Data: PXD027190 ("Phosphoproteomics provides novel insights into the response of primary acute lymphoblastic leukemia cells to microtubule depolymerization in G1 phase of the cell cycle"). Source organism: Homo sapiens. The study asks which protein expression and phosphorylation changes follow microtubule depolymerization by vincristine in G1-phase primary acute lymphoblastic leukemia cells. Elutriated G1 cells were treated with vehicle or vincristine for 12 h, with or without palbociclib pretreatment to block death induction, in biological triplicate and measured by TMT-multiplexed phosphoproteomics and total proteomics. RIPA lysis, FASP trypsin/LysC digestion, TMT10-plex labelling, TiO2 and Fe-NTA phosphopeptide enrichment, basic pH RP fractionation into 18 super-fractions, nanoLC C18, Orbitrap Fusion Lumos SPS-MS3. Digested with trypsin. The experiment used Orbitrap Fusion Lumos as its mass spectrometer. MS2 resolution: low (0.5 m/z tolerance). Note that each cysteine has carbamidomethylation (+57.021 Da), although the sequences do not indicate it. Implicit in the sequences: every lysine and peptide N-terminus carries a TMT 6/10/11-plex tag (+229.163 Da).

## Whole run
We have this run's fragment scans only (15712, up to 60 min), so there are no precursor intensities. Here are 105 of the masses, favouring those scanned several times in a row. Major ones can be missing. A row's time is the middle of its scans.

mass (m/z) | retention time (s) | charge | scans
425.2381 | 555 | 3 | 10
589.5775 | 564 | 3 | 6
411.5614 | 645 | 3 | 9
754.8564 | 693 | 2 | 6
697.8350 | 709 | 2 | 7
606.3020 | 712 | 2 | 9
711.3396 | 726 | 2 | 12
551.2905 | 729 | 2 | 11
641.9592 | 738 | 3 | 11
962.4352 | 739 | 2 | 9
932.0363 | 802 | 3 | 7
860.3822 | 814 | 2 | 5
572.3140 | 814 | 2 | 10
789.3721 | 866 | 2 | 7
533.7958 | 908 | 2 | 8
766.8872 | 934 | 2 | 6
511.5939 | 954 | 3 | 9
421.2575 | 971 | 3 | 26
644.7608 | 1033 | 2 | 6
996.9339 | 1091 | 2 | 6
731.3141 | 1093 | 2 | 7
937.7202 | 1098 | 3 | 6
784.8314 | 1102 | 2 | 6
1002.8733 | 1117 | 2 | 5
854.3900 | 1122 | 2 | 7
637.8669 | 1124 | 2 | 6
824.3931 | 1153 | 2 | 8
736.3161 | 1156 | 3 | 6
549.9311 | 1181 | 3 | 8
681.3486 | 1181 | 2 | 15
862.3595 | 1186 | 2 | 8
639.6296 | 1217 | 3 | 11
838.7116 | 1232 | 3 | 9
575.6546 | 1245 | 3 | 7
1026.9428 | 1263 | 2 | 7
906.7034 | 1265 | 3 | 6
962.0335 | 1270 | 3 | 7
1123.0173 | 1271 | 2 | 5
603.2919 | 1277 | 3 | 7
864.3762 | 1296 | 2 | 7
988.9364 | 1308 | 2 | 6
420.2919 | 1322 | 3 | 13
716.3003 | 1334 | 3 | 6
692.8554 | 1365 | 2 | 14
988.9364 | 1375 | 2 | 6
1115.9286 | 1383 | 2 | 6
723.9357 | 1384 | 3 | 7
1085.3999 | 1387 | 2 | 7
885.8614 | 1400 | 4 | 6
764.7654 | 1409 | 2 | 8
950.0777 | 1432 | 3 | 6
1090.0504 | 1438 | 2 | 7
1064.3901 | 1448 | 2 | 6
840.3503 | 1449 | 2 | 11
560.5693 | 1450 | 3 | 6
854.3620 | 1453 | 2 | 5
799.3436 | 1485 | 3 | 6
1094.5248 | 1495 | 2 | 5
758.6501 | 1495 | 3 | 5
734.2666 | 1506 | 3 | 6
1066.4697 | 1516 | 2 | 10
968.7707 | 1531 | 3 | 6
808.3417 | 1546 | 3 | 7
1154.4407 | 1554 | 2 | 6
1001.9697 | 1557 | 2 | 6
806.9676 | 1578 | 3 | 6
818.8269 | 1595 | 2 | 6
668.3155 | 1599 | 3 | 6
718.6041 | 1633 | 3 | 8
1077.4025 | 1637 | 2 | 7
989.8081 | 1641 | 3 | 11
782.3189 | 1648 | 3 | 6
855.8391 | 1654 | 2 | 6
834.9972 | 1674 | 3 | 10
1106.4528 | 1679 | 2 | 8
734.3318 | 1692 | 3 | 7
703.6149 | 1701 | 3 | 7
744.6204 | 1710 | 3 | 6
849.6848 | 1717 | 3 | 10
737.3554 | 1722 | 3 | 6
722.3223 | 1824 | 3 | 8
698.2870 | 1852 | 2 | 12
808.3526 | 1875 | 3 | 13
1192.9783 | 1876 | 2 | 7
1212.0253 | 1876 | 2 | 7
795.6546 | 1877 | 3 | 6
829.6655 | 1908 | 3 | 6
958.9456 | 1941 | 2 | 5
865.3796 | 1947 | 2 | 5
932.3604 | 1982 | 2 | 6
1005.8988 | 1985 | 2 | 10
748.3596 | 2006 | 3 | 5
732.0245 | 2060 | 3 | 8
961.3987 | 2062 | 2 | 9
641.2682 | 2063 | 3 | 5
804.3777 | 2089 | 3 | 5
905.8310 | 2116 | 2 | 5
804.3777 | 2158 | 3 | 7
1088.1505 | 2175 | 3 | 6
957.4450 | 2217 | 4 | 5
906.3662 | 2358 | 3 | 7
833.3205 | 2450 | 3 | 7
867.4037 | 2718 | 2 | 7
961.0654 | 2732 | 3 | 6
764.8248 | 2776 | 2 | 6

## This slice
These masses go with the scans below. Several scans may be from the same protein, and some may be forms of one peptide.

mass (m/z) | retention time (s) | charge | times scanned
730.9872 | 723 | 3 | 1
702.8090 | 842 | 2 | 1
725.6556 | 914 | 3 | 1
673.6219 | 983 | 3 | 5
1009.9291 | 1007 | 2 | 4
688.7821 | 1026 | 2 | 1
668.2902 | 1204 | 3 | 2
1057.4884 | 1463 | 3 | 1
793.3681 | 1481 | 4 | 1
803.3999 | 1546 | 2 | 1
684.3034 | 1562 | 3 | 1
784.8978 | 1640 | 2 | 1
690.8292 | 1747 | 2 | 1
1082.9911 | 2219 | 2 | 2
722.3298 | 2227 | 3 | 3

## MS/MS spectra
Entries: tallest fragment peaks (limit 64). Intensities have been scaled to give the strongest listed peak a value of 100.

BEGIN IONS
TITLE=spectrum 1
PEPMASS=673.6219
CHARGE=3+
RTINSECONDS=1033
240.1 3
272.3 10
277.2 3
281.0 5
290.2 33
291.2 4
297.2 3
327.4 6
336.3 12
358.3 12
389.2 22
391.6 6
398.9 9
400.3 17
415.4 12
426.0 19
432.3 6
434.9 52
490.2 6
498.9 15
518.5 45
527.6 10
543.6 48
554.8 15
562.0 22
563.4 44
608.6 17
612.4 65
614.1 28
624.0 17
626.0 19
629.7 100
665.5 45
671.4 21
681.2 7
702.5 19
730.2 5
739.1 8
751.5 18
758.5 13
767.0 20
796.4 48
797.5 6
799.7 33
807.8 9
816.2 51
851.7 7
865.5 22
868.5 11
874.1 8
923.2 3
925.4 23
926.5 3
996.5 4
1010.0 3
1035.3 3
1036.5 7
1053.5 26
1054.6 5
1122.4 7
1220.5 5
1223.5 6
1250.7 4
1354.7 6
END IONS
Peptide call: GAGQQQS(ph)QEMM(ox)EVDR
Certainty: fairly confident, 95%
From: Protein phosphatase 1 regulatory subunit 7 (PPP1R7, Q15435)
Ions assigned:
y2: 290.2
y3: 389.2
y5: 665.5
y6: 796.4
y6 2+: 398.9
y7: 925.4
y8: 1053.5
y8 2+: 527.6
y9: 1220.5
y11 2+: 739.1
b2: 358.3
b3: 415.4
b4: 543.6
b5: 671.4
b5 2+: 336.3
b6: 799.7
b6 2+: 400.3
b9: 1223.5
b9 2+: 612.4
b10: 1354.7
b11 2+: 751.5
b12 2+: 816.2
b13 2+: 865.5
b14 2+: 923.2
y8-NH3: 1036.5
y9-H3PO4 2+: 562.0
y10-H3PO4: 1250.7
y10-H3PO4 2+: 626.0
b7-H3PO4: 868.5
b7-H3PO4 2+: 434.9
b8-H3PO4: 996.5
b8-H3PO4 2+: 498.9
b9-H3PO4 2+: 563.4
b11-H3PO4 2+: 702.5
b12-H3PO4 2+: 767.0
b14-H3PO4 2+: 874.1
y2-H2O or b4 2+: 272.3
y4 or y8-H2O 2+: 518.5
y6 iso1: 797.5
y7 iso1: 926.5
y8 iso1: 1054.6

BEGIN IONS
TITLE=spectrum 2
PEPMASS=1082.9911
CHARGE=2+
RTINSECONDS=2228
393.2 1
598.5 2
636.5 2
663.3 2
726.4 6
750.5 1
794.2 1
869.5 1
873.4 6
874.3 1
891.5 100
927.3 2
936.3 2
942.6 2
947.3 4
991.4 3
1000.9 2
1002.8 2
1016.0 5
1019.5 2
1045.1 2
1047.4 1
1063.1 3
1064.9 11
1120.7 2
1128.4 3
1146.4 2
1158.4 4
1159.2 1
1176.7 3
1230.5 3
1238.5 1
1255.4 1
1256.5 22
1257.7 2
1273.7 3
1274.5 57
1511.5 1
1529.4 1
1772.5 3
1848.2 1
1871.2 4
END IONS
Peptide call: STGSTSS(ph)QTQPGTGWVQF
Certainty: leaning, 70%
Next best: STGSTS(ph)SQTQPGTGWVQF - doubtful, 15%
From: Adaptin ear-binding coat-associated protein 2 (NECAP2, Q9NVZ3)
Ions assigned for the first candidate:
y3: 393.2
y8: 891.5
y9: 1019.5
b5: 663.3
b9: 1146.4
b10: 1274.5
b15: 1772.5
y8-H2O: 873.4
y11-H2O: 1230.5
b8-H3PO4: 947.3
b9-H2O: 1128.4
b10-H3PO4: 1176.7
b10-H2O: 1256.5
b11-H3PO4: 1273.7
b10-H2O iso1: 1257.7

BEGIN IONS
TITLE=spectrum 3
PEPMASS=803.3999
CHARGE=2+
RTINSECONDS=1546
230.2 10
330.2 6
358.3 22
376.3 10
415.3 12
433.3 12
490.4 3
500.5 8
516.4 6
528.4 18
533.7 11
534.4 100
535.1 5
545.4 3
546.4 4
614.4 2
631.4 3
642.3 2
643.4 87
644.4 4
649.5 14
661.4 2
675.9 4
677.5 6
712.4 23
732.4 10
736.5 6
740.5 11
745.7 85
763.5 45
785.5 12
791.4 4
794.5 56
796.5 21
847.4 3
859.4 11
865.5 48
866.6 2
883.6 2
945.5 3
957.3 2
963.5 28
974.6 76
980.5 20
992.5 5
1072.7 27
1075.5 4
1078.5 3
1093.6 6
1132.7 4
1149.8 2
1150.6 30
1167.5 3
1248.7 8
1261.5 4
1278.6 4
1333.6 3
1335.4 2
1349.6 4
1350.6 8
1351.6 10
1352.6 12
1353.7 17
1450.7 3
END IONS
Peptide call: QGLDS(ph)FDTGK
Certainty: confident, 99%
From: Elongin-A (ELOA, Q14241)
Ions assigned:
y1: 376.3
y2: 433.3
y3: 534.4
y4: 649.5
y5: 796.5
y6: 963.5
y7: 1078.5
y9: 1248.7
b1: 358.3
b2: 415.3
b3: 528.4
b4: 643.4
b7: 1072.7
y3-H2O: 516.4
y4-H2O: 631.4
y6-H3PO4: 865.5
y6-H2O: 945.5
y7-H3PO4: 980.5
y8-H3PO4: 1093.6
y9-H3PO4: 1150.6
b5-H3PO4: 712.4
b6-H3PO4: 859.4
b7-H3PO4: 974.6
b8-H3PO4: 1075.5
b9-H3PO4: 1132.7
a1: 330.2
a3: 500.5
p-H2O 2+: 794.5
b4 iso1: 644.4
y6-H3PO4 iso1: 866.6

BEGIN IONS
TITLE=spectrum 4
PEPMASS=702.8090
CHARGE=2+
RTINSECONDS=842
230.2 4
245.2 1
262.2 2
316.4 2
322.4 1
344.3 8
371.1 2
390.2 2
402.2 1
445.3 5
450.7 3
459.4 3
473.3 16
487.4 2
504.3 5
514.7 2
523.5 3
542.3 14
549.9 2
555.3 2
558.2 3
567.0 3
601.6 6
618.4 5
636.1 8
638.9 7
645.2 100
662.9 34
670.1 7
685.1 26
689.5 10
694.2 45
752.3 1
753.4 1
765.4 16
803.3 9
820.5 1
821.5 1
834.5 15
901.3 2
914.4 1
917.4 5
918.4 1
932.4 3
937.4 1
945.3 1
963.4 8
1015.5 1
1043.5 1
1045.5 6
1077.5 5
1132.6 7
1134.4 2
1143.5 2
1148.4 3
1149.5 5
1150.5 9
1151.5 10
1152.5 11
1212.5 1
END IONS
Peptide call: NES(ph)FNNQSR
Certainty: confident, 99%
From: E3 ubiquitin-protein ligase RNF10 (RNF10, Q8N5U6)
Ions assigned:
y2: 262.2
y3: 390.2
y4: 504.3
y5: 618.4
y6: 765.4
y7: 932.4
b1: 344.3
b2: 473.3
b5: 901.3
b7: 1143.5
y7-H3PO4: 834.5
y8-H3PO4: 963.4
b3-H3PO4: 542.3
b4-H3PO4: 689.5
b5-H3PO4: 803.3
b6-H3PO4: 917.4
b7-H3PO4: 1045.5
b8-H3PO4: 1132.6
a2: 445.3
p-H2O 2+: 694.2
b6-H3PO4 iso1: 918.4

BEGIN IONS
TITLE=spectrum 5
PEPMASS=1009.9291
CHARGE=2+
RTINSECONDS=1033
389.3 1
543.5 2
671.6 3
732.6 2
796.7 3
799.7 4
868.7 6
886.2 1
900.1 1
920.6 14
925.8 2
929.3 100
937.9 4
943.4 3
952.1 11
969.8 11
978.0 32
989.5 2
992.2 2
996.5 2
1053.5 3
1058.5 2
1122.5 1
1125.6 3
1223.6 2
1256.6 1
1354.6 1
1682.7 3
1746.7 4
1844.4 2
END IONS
Same neutral mass as scan 1, in a different charge state and at about the same time. Recurring here: scan 1's b4, b5, b6, y3, y6 and y8.
Peptide call: GAGQQQS(ph)QEMM(ox)EVDR
Certainty: fairly confident, 90%
From: Protein phosphatase 1 regulatory subunit 7 (PPP1R7, Q15435)
Ions assigned:
y3: 389.3
y6: 796.7
y8: 1053.5
b4: 543.5
b5: 671.6
b6: 799.7
y9-H3PO4: 1122.5
b7-H3PO4: 868.7
b8-H3PO4: 996.5
b9-H3PO4: 1125.6
b10-H3PO4: 1256.6
b14-H3PO4: 1746.7

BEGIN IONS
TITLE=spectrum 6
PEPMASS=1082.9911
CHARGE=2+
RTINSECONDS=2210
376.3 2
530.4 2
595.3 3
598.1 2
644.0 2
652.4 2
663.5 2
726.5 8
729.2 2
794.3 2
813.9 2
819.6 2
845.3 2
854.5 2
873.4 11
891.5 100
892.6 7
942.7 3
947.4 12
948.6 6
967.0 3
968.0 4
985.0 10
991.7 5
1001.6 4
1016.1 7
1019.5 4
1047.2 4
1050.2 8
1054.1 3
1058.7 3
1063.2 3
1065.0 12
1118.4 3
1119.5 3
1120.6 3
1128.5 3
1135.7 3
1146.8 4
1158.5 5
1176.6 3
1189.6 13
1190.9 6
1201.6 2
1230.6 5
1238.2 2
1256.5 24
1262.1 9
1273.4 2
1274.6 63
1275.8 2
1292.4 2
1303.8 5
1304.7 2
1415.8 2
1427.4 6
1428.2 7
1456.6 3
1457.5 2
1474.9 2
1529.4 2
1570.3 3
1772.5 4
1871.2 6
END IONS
Peptide call: STGSTSS(ph)QTQPGTGWVQF
Certainty: tentative, 50%
Next best: STGSTS(ph)SQTQPGTGWVQF - tentative, 40%
From: Adaptin ear-binding coat-associated protein 2 (NECAP2, Q9NVZ3)
Ions assigned for the first candidate:
y7: 794.3
y8: 891.5
y9: 1019.5
y10: 1120.6
b10: 1274.6
y8-H2O: 873.4
y9-H2O: 1001.6
y11-H2O: 1230.6
b8-H3PO4: 947.4
b9-H2O: 1128.5
b10-H3PO4: 1176.6
b10-H2O: 1256.5
a9: 1118.4
y8 iso1: 892.6
b8-H3PO4 iso1: 948.6

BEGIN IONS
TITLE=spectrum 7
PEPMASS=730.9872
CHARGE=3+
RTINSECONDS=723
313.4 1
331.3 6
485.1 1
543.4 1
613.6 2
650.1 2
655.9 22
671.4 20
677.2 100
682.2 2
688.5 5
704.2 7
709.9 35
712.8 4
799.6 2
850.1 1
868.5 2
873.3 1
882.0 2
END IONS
Peptide call: GAGQQQS(ph)QEM(ox)M(ox)EVDRR
Certainty: fairly confident, 90%
From: Protein phosphatase 1 regulatory subunit 7 (PPP1R7, Q15435)
Ions assigned:
y2: 331.3
b4: 543.4
b5: 671.4
b10-H2O 2+: 677.2
b14-H3PO4 2+: 882.0

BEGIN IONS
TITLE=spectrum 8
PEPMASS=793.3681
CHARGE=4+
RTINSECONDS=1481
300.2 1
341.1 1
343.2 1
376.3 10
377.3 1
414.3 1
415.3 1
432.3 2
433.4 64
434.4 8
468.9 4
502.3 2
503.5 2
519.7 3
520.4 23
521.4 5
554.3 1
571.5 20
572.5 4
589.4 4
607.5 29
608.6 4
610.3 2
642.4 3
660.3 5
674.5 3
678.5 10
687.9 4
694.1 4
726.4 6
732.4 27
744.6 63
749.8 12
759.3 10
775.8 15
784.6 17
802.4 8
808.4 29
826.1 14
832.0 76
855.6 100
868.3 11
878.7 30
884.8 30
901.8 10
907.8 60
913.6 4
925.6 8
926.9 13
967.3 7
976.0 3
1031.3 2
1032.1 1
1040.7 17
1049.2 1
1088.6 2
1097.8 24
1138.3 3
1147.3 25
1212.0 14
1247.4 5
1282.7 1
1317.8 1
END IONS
Peptide call: SKFDS(ph)DEEEEDTENVEAASSGK
Certainty: leaning, 70%
Next best: S(ph)KFDSDEEEEDTENVEAASSGK - doubtful, 15%; SKFDSDEEEEDT(ph)ENVEAASSGK - doubtful, 10%
From: Arginine/serine-rich protein PNISR (PNISR, Q8TF01)
Ions assigned for the first candidate:
y1: 376.3
y2: 433.4
y3: 520.4
y4: 607.5
y5: 678.5
y7: 878.7
b4 2+: 468.9
b10 2+: 868.3
b11 2+: 925.6
b12 2+: 976.0
b13 2+: 1040.7
b14 2+: 1097.8
b15 2+: 1147.3
b16 2+: 1212.0
b17 2+: 1247.4
y4-H2O: 589.4
b14-H2O 2+: 1088.6
b15-H2O 2+: 1138.3
y1 iso1: 377.3
y2 iso1: 434.4
y3 iso1: 521.4
y4 iso1: 608.6

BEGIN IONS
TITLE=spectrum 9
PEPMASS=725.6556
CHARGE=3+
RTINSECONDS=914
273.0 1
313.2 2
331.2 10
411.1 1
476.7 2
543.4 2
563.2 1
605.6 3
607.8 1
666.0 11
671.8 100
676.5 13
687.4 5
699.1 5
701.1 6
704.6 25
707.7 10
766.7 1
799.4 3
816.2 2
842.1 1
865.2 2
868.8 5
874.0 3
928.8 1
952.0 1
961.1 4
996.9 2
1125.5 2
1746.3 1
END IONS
Against scan 1, the neutral mass is about 156.10 Da heavier. The peaks in common include that scan's b4 and b6. Moved by the same mass, divided by the ion's charge: that scan's y8 2+ to 605.6 (y9 2+ here).
Peptide call: GAGQQQS(ph)QEMM(ox)EVDRR
Certainty: leaning, 75%
Next best: GAGQQQS(ph)QEM(ox)MEVDRR - doubtful, 25%
From: Protein phosphatase 1 regulatory subunit 7 (PPP1R7, Q15435)
Ions assigned for the first candidate:
y2: 331.2
y9 2+: 605.6
b4: 543.4
b6: 799.4
y2-H2O: 313.2
b9-H3PO4: 1125.5
b14-H3PO4 2+: 874.0
b15-H3PO4 2+: 952.0

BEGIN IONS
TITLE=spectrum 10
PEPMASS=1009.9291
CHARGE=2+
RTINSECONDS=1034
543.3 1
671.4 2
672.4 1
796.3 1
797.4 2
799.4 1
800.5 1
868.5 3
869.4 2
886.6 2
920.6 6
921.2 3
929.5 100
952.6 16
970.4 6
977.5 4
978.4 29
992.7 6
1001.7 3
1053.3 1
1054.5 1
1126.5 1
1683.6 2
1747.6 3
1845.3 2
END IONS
Peptide call: GAGQQQS(ph)QEMM(ox)EVDR
Certainty: tentative, 45%
Next best: GAGQQQS(ph)QEM(ox)MEVDR - tentative, 45%
From: Protein phosphatase 1 regulatory subunit 7 (PPP1R7, Q15435)
Ions assigned for the first candidate:
y6: 796.3
b4: 543.3
b5: 671.4
b6: 799.4
b7-H3PO4: 868.5

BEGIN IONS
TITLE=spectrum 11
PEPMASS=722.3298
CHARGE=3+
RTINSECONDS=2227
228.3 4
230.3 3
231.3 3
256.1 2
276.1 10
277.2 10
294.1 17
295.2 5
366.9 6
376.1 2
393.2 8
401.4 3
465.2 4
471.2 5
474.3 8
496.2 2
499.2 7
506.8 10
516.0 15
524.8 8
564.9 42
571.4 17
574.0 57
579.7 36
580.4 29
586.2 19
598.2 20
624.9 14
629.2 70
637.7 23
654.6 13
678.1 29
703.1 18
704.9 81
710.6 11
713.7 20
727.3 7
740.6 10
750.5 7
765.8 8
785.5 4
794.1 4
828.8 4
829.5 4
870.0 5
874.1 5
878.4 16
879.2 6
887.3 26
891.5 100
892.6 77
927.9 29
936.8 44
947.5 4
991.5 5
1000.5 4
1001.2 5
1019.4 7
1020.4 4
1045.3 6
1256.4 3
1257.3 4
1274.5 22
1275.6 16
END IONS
Peptide call: STGSTS(ph)SQTQPGTGWVQF
Certainty: doubtful, 25%
Next best: STGS(ph)TSSQTQPGTGWVQF - doubtful, 20%; STGSTSS(ph)QTQPGTGWVQF - doubtful, 15%; S(ph)TGSTSSQTQPGTGWVQF - doubtful, 10%
From: Adaptin ear-binding coat-associated protein 2 (NECAP2, Q9NVZ3), if the peptide is right
Ions assigned for the first candidate:
y2: 294.1
y3: 393.2
y8: 891.5
y9: 1019.4
b8: 1045.3
b9 2+: 574.0
b10: 1274.5
b13 2+: 765.8
b16 2+: 936.8
b17 2+: 1000.5
y2-H2O: 276.1
y3-NH3: 376.1
b8-H3PO4: 947.5
b9-H3PO4 2+: 524.8
b9-H2O 2+: 564.9
b17-H2O 2+: 991.5
b10 2+ or b11-H3PO4 2+: 637.7
b15 2+ or b16-H3PO4 2+: 887.3
y9 iso1: 1020.4
b10 iso1: 1275.6

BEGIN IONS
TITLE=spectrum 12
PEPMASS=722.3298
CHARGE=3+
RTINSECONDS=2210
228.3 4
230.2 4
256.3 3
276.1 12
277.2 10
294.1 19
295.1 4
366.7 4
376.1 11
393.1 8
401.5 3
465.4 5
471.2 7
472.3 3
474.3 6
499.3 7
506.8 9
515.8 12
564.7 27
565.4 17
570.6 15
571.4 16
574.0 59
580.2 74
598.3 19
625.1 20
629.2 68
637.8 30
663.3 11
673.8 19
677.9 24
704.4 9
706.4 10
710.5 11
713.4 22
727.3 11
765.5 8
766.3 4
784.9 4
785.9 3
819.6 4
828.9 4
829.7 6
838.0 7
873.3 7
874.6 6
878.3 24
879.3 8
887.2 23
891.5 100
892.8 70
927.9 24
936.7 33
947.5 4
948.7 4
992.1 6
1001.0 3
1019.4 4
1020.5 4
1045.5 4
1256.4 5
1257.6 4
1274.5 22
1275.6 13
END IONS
Peptide call: STGSTS(ph)SQTQPGTGWVQF
Certainty: tentative, 60%
Next best: STGS(ph)TSSQTQPGTGWVQF - doubtful, 10%; S(ph)TGSTSSQTQPGTGWVQF - doubtful, 5%; STGSTSS(ph)QTQPGTGWVQF - doubtful, 5%
From: Adaptin ear-binding coat-associated protein 2 (NECAP2, Q9NVZ3)
Ions assigned for the first candidate:
y2: 294.1
y3: 393.1
y8: 891.5
y9: 1019.4
b5: 663.3
b8: 1045.5
b9 2+: 574.0
b10: 1274.5
b10 2+: 637.8
b13 2+: 765.5
b16 2+: 936.7
y2-H2O: 276.1
y3-NH3: 376.1
b7-H3PO4: 819.6
b8-H3PO4: 947.5
b9-H2O 2+: 564.7
b10-H2O 2+: 629.2
b14-H2O 2+: 784.9
b15-H3PO4 2+: 838.0
b15 2+ or b16-H3PO4 2+: 887.2
b10 iso1: 1275.6

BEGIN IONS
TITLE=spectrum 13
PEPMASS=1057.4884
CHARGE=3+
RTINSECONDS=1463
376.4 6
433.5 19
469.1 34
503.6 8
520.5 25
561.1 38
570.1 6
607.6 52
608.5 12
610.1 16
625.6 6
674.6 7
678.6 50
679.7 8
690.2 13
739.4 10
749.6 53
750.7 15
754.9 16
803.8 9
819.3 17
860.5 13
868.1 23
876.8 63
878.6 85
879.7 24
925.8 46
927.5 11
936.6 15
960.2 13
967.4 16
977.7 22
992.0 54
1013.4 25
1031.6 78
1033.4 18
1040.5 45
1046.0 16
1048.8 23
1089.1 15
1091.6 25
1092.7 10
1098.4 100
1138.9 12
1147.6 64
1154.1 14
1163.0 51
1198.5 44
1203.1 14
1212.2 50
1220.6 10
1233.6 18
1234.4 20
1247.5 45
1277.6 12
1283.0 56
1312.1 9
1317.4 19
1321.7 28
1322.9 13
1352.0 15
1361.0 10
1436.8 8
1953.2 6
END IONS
Peptide call: S(ph)KFDSDEEEEDTENVEAASSGK
Certainty: tentative, 60%
Next best: SKFDS(ph)DEEEEDTENVEAASSGK - tentative, 40%
From: Arginine/serine-rich protein PNISR (PNISR, Q8TF01)
Ions assigned for the first candidate:
y1: 376.4
y2: 433.5
y3: 520.5
y4: 607.6
y5: 678.6
y6: 749.6
y7: 878.6
y8: 977.7
y9: 1091.6
y10: 1220.6
y11: 1321.7
y12: 1436.8
y16: 1953.2
b6 2+: 610.1
b7 2+: 674.6
b10 2+: 868.1
b13 2+: 1040.5
b17 2+: 1247.5
b18 2+: 1283.0
y7-H2O: 860.5
b6-H3PO4 2+: 561.1
b7-H3PO4 2+: 625.6
b8-H3PO4 2+: 690.2
b10-H3PO4 2+: 819.3
b11-H3PO4 2+: 876.8
b13-H2O 2+: 1031.6
b14-H3PO4 2+: 1048.8
b15-H3PO4 2+: 1098.4
b17-H3PO4 2+: 1198.5
b18-H3PO4 2+: 1233.6
b19-H3PO4 2+: 1277.6
b19-H2O 2+: 1317.4
b9 2+ or b3-H3PO4: 803.8
b11 2+ or y21 3+: 925.8
y4 iso1: 608.5
y5 iso1: 679.7
y6 iso1: 750.7
y7 iso1: 879.7
y9 iso1: 1092.7

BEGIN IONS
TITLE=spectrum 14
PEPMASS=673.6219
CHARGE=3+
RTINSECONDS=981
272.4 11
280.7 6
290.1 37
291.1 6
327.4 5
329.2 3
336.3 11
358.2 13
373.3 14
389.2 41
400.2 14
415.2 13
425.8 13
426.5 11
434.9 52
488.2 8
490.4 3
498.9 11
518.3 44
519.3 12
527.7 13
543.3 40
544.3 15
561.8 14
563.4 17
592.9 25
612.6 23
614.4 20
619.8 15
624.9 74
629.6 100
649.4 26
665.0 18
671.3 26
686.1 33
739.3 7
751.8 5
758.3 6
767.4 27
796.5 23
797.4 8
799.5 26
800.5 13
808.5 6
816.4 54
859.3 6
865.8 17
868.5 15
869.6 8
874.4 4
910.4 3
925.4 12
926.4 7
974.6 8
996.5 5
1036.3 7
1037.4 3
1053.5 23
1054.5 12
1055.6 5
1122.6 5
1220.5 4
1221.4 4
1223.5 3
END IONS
Same precursor as scan 1. A modification may sit on another residue here, which would move the fragments between the two sites. The peaks in common include that scan's b9 2+, b13 2+, y2, y3, y6, y7, y8 and y9.
Peptide call: GAGQQQS(ph)QEM(ox)MEVDR
Certainty: fairly confident, 90%
Next best: GAGQQQS(ph)QEMM(ox)EVDR - doubtful, 10%
From: Protein phosphatase 1 regulatory subunit 7 (PPP1R7, Q15435)
Ions assigned for the first candidate:
y2: 290.1
y3: 389.2
y4: 518.3
y5: 649.4
y6: 796.5
y7: 925.4
y8: 1053.5
y9: 1220.5
b2: 358.2
b3: 415.2
b4: 543.3
b5: 671.3
b5 2+: 336.3
b6: 799.5
b6 2+: 400.2
b9: 1223.5
b9 2+: 612.6
b10 2+: 686.1
b13 2+: 865.8
y9-H3PO4: 1122.6
y9-H3PO4 2+: 561.8
b7-H3PO4: 868.5
b7-H3PO4 2+: 434.9
b8-H3PO4: 996.5
b8-H3PO4 2+: 498.9
b9-H3PO4 2+: 563.4
b14-H3PO4 2+: 874.4
y4 iso1: 519.3
b4 iso1: 544.3
y6 iso1: 797.4
b6 iso1: 800.5
b7-H3PO4 iso1: 869.6
y7 iso1: 926.4
y8 iso1: 1054.5

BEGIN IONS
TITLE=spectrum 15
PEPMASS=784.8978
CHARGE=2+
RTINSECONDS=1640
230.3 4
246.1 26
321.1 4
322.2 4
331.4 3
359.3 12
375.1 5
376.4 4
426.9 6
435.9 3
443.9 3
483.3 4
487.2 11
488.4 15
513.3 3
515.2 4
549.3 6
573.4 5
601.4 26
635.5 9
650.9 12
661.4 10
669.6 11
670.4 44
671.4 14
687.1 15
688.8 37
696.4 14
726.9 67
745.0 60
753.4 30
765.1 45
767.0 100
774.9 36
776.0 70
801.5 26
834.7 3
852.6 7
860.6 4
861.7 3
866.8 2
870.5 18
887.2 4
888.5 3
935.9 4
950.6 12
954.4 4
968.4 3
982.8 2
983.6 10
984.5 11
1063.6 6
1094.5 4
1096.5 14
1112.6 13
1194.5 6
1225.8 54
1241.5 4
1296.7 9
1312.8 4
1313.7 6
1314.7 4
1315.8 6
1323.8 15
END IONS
Peptide call: EQNS(ph)LSLLEAR
Certainty: tentative, 50%
Next best: EQNSLS(ph)LLEAR - tentative, 45%
From: Arginine/serine-rich protein PNISR (PNISR, Q8TF01)
Ions assigned for the first candidate:
y2: 246.1
y3: 375.1
y4: 488.4
y6: 688.8
y7: 801.5
b1: 359.3
b2: 487.2
b8: 1194.5
b9: 1323.8
y9-H3PO4: 984.5
y10-H3PO4: 1112.6
b4-H3PO4: 670.4
b7-H3PO4: 983.6
b7-H2O: 1063.6
b8-H3PO4: 1096.5
b9-H3PO4: 1225.8
b10-H3PO4: 1296.7
a1: 331.4
a3: 573.4
b3 or y5: 601.4
b6-H3PO4 or y8-H3PO4: 870.5
b6-H2O or y8-H2O: 950.6
p-H2O 2+: 776.0
b4-H3PO4 iso1: 671.4

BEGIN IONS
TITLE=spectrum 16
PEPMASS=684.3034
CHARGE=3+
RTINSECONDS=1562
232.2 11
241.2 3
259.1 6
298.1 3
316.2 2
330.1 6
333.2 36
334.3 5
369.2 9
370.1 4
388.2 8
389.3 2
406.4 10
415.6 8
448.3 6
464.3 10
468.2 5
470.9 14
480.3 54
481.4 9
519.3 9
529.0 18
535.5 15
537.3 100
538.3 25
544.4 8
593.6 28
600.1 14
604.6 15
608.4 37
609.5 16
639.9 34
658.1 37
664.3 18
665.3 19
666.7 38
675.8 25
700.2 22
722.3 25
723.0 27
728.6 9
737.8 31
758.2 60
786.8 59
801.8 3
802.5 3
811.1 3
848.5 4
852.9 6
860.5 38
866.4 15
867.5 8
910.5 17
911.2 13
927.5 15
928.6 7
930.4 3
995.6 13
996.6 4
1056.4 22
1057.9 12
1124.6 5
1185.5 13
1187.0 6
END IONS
Peptide call: AFSS(ph)PQEEEEAGFTGR
Certainty: fairly confident, 85%
Next best: AFS(ph)SPQEEEEAGFTGR - doubtful, 15%
From: Elongin-A (ELOA, Q14241)
Ions assigned for the first candidate:
y2: 232.2
y3: 333.2
y4: 480.3
y5: 537.3
y6: 608.4
y7 2+: 369.2
y8: 866.4
y9: 995.6
y10: 1124.6
b2: 448.3
b3: 535.5
b6: 927.5
b7: 1056.4
b7 2+: 529.0
b8: 1185.5
b8 2+: 593.6
b9 2+: 658.1
b10 2+: 722.3
b11 2+: 758.2
b12 2+: 786.8
y3-NH3: 316.2
y5-H2O: 519.3
y8-H2O: 848.5
b8-H3PO4 2+: 544.4
b13-H3PO4 2+: 811.1
b12-H3PO4 2+ or y7: 737.8
b14 2+ or b6-NH3: 910.5
y4 iso1: 481.4
y5 iso1: 538.3
y6 iso1: 609.5
y8 iso1: 867.5
b6 iso1: 928.6
y9 iso1: 996.6

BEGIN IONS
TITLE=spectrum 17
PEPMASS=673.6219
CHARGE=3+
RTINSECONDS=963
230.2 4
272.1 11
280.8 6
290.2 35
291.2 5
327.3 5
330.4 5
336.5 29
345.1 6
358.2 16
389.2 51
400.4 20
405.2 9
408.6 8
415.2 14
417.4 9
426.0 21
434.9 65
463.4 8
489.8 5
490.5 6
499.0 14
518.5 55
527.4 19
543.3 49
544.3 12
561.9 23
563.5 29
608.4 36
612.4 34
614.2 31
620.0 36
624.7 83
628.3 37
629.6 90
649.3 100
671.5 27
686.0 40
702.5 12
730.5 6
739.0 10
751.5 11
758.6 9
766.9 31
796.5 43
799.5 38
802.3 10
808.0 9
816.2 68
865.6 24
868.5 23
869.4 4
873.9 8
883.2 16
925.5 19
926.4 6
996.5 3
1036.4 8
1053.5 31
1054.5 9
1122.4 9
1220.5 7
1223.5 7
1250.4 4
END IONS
The same precursor as scan 1. A modification may sit on another residue here, which would move the fragments between the two sites. Shared peaks include that scan's y2, y3, y6, y7, y8, y8 2+, y9 and y11 2+.
Peptide call: GAGQQQS(ph)QEM(ox)MEVDR
Certainty: confident, 98%
From: Protein phosphatase 1 regulatory subunit 7 (PPP1R7, Q15435)
Ions assigned:
y2: 290.2
y3: 389.2
y5: 649.3
y6: 796.5
y7: 925.5
y7 2+: 463.4
y8: 1053.5
y8 2+: 527.4
y9: 1220.5
y11 2+: 739.0
b2: 358.2
b3: 415.2
b4: 543.3
b5: 671.5
b5 2+: 336.5
b6: 799.5
b6 2+: 400.4
b9: 1223.5
b9 2+: 612.4
b10 2+: 686.0
b11 2+: 751.5
b12 2+: 816.2
b13 2+: 865.6
y8-NH3: 1036.4
y9-H3PO4: 1122.4
y9-H3PO4 2+: 561.9
y10-H3PO4: 1250.4
b7-H3PO4: 868.5
b7-H3PO4 2+: 434.9
b8-H3PO4: 996.5
b8-H3PO4 2+: 499.0
b9-H3PO4 2+: 563.5
b11-H3PO4 2+: 702.5
b12-H3PO4 2+: 766.9
b14-H3PO4 2+: 873.9
a2: 330.4
y2-H2O or b4 2+: 272.1
b4 iso1: 544.3
b7-H3PO4 iso1: 869.4
y7 iso1: 926.4
y8 iso1: 1054.5

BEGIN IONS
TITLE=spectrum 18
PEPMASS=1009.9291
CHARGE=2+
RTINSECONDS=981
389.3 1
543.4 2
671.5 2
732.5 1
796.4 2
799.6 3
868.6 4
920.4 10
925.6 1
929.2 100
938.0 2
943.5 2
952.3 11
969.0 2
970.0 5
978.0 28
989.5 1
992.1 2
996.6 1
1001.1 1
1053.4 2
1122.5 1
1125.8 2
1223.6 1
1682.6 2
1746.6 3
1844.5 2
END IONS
Same precursor as scan 5. Shared peaks include that scan's b4, b5, b6, y3 and y6.
Peptide call: GAGQQQS(ph)QEMM(ox)EVDR
Certainty: tentative, 50%
Next best: GAGQQQS(ph)QEM(ox)MEVDR - tentative, 40%
From: Protein phosphatase 1 regulatory subunit 7 (PPP1R7, Q15435)
Ions assigned for the first candidate:
y3: 389.3
y6: 796.4
b4: 543.4
b5: 671.5
b6: 799.6
b9: 1223.6
y9-H3PO4: 1122.5
b7-H3PO4: 868.6
b8-H3PO4: 996.6
b9-H3PO4: 1125.8

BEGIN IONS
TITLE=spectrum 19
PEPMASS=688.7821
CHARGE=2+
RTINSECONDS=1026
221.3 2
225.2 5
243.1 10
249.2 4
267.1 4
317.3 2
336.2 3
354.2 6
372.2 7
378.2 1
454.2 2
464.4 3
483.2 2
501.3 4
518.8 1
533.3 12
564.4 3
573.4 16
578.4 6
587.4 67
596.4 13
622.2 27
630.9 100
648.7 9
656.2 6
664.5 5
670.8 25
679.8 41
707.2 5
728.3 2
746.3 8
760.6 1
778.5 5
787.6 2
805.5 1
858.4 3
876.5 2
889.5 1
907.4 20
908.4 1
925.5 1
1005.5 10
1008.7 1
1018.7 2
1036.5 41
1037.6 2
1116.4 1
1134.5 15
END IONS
Peptide call: SFS(ph)SSAEEHS
Certainty: fairly confident, 95%
From: Small glutamine-rich tetratricopeptide repeat-containing protein beta (SGTB, Q96EQ0)
Ions assigned:
y2: 243.1
y3: 372.2
y4: 501.3
y7: 746.3
b1: 317.3
b2: 464.4
b5: 805.5
b6: 876.5
b7: 1005.5
b8: 1134.5
y2-H2O: 225.2
y3-H2O: 354.2
y4-H2O: 483.2
y7-H2O: 728.3
b3-H3PO4: 533.3
b6-H3PO4: 778.5
b6-H2O: 858.4
b7-H3PO4: 907.4
b8-H3PO4: 1036.5
b8-H2O: 1116.4
b9-H3PO4 2+: 587.4
p-H2O 2+: 679.8
b7-H3PO4 iso1: 908.4
b8-H3PO4 iso1: 1037.6

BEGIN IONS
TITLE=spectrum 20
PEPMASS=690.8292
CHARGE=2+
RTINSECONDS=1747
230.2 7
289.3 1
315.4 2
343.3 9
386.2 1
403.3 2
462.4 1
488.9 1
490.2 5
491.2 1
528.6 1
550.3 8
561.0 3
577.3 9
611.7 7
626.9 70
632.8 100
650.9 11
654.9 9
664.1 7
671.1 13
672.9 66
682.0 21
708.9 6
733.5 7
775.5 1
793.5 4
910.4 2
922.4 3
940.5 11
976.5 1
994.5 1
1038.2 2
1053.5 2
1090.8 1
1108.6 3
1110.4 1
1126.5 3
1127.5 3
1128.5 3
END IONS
Peptide call: LFSSS(ph)FNGGR
Certainty: leaning, 80%
Next best: LFSS(ph)SFNGGR - doubtful, 15%
From: E3 ubiquitin-protein ligase RNF10 (RNF10, Q8N5U6)
Ions assigned for the first candidate:
y5: 550.3
b1: 343.3
b2: 490.2
b3: 577.3
b4: 664.1
y8-H3PO4: 793.5
y9-H3PO4: 940.5
b5-H3PO4: 733.5
b7-H3PO4: 994.5
b9-H3PO4: 1108.6
a1: 315.4
p-H2O 2+: 682.0
b2 iso1: 491.2

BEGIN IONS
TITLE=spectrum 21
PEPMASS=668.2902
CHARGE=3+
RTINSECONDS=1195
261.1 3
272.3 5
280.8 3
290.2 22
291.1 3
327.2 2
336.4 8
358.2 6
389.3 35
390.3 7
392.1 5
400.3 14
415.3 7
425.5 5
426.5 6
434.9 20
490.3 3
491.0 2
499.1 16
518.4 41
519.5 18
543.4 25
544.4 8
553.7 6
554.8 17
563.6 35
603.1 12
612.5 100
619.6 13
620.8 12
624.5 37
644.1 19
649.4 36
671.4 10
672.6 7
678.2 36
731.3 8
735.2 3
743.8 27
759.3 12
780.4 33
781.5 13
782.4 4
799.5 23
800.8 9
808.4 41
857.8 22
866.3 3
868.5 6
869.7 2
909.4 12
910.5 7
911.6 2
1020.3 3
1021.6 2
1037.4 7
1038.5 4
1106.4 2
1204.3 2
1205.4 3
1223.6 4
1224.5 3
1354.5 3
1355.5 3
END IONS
Against scan 5, this peptide measures about 15.99 Da lighter. Shared peaks include that scan's b4, b5, b6 and y3. Moved by the same mass: that scan's y6 to 780.4, y8 to 1037.4.
Peptide call: GAGQQQS(ph)QEMMEVDR
Certainty: confident, 99%
From: Protein phosphatase 1 regulatory subunit 7 (PPP1R7, Q15435)
Ions assigned:
y2: 290.2
y3: 389.3
y4: 518.4
y5: 649.4
y6: 780.4
y7: 909.4
y8: 1037.4
y9 2+: 603.1
b2: 358.2
b3: 415.3
b4: 543.4
b5: 671.4
b5 2+: 336.4
b6: 799.5
b6 2+: 400.3
b9: 1223.6
b9 2+: 612.5
b10 2+: 678.2
b11 2+: 743.8
b13 2+: 857.8
b7-H3PO4: 868.5
b7-H3PO4 2+: 434.9
b8-H3PO4 2+: 499.1
b9-H3PO4 2+: 563.6
b12-H3PO4 2+: 759.3
y3 iso1: 390.3
b4 iso1: 544.4
b7-H3PO4 iso1: 869.7
y7 iso1: 910.5
y8 iso1: 1038.5
b9 iso1: 1224.5

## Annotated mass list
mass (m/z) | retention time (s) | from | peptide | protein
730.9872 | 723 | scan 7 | GAGQQQS(ph)QEM(ox)M(ox)EVDRR | PPP1R7
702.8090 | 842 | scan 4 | NES(ph)FNNQSR | RNF10
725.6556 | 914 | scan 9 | GAGQQQS(ph)QEMM(ox)EVDRR (site uncertain) | PPP1R7
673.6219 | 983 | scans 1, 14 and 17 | GAGQQQS(ph)QEM(ox)MEVDR | PPP1R7
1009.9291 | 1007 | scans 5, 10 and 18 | GAGQQQS(ph)QEMM(ox)EVDR | PPP1R7
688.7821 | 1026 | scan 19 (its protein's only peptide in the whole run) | SFS(ph)SSAEEHS | SGTB (rests on one peptide)
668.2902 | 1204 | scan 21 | GAGQQQS(ph)QEMMEVDR | PPP1R7
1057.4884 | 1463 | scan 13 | S(ph)KFDSDEEEEDTENVEAASSGK (site uncertain) | PNISR
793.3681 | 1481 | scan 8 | SKFDS(ph)DEEEEDTENVEAASSGK (site uncertain) | PNISR
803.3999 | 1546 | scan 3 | QGLDS(ph)FDTGK | ELOA
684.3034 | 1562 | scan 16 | AFSS(ph)PQEEEEAGFTGR (site uncertain) | ELOA
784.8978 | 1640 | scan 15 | EQNS(ph)LSLLEAR (site uncertain) | PNISR
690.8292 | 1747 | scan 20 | LFSSS(ph)FNGGR (site uncertain) | RNF10
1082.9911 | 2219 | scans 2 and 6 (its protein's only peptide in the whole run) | STGSTSS(ph)QTQPGTGWVQF (site uncertain) | NECAP2 (rests on one peptide)
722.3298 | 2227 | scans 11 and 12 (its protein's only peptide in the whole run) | STGSTS(ph)SQTQPGTGWVQF (site uncertain) | NECAP2 (rests on one peptide)

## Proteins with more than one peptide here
- Scans 1, 5, 7, 9, 10, 14, 17, 18 and 21: 2 peptides of Protein phosphatase 1 regulatory subunit 7 (PPP1R7, Q15435). These scans cover residues 6-21 of its 360 residues.
- Scans 3 and 16: 2 peptides of Elongin-A (ELOA, Q14241). These scans cover residues 343-352 and 513-528 of its 772 residues.
- Scans 4 and 20: 2 peptides of E3 ubiquitin-protein ligase RNF10 (RNF10, Q8N5U6). These scans cover residues 74-82 and 106-115 of its 811 residues.
- Scans 8, 13 and 15: 2 peptides of Arginine/serine-rich protein PNISR (PNISR, Q8TF01). These scans cover residues 286-307 and 462-472 of its 805 residues.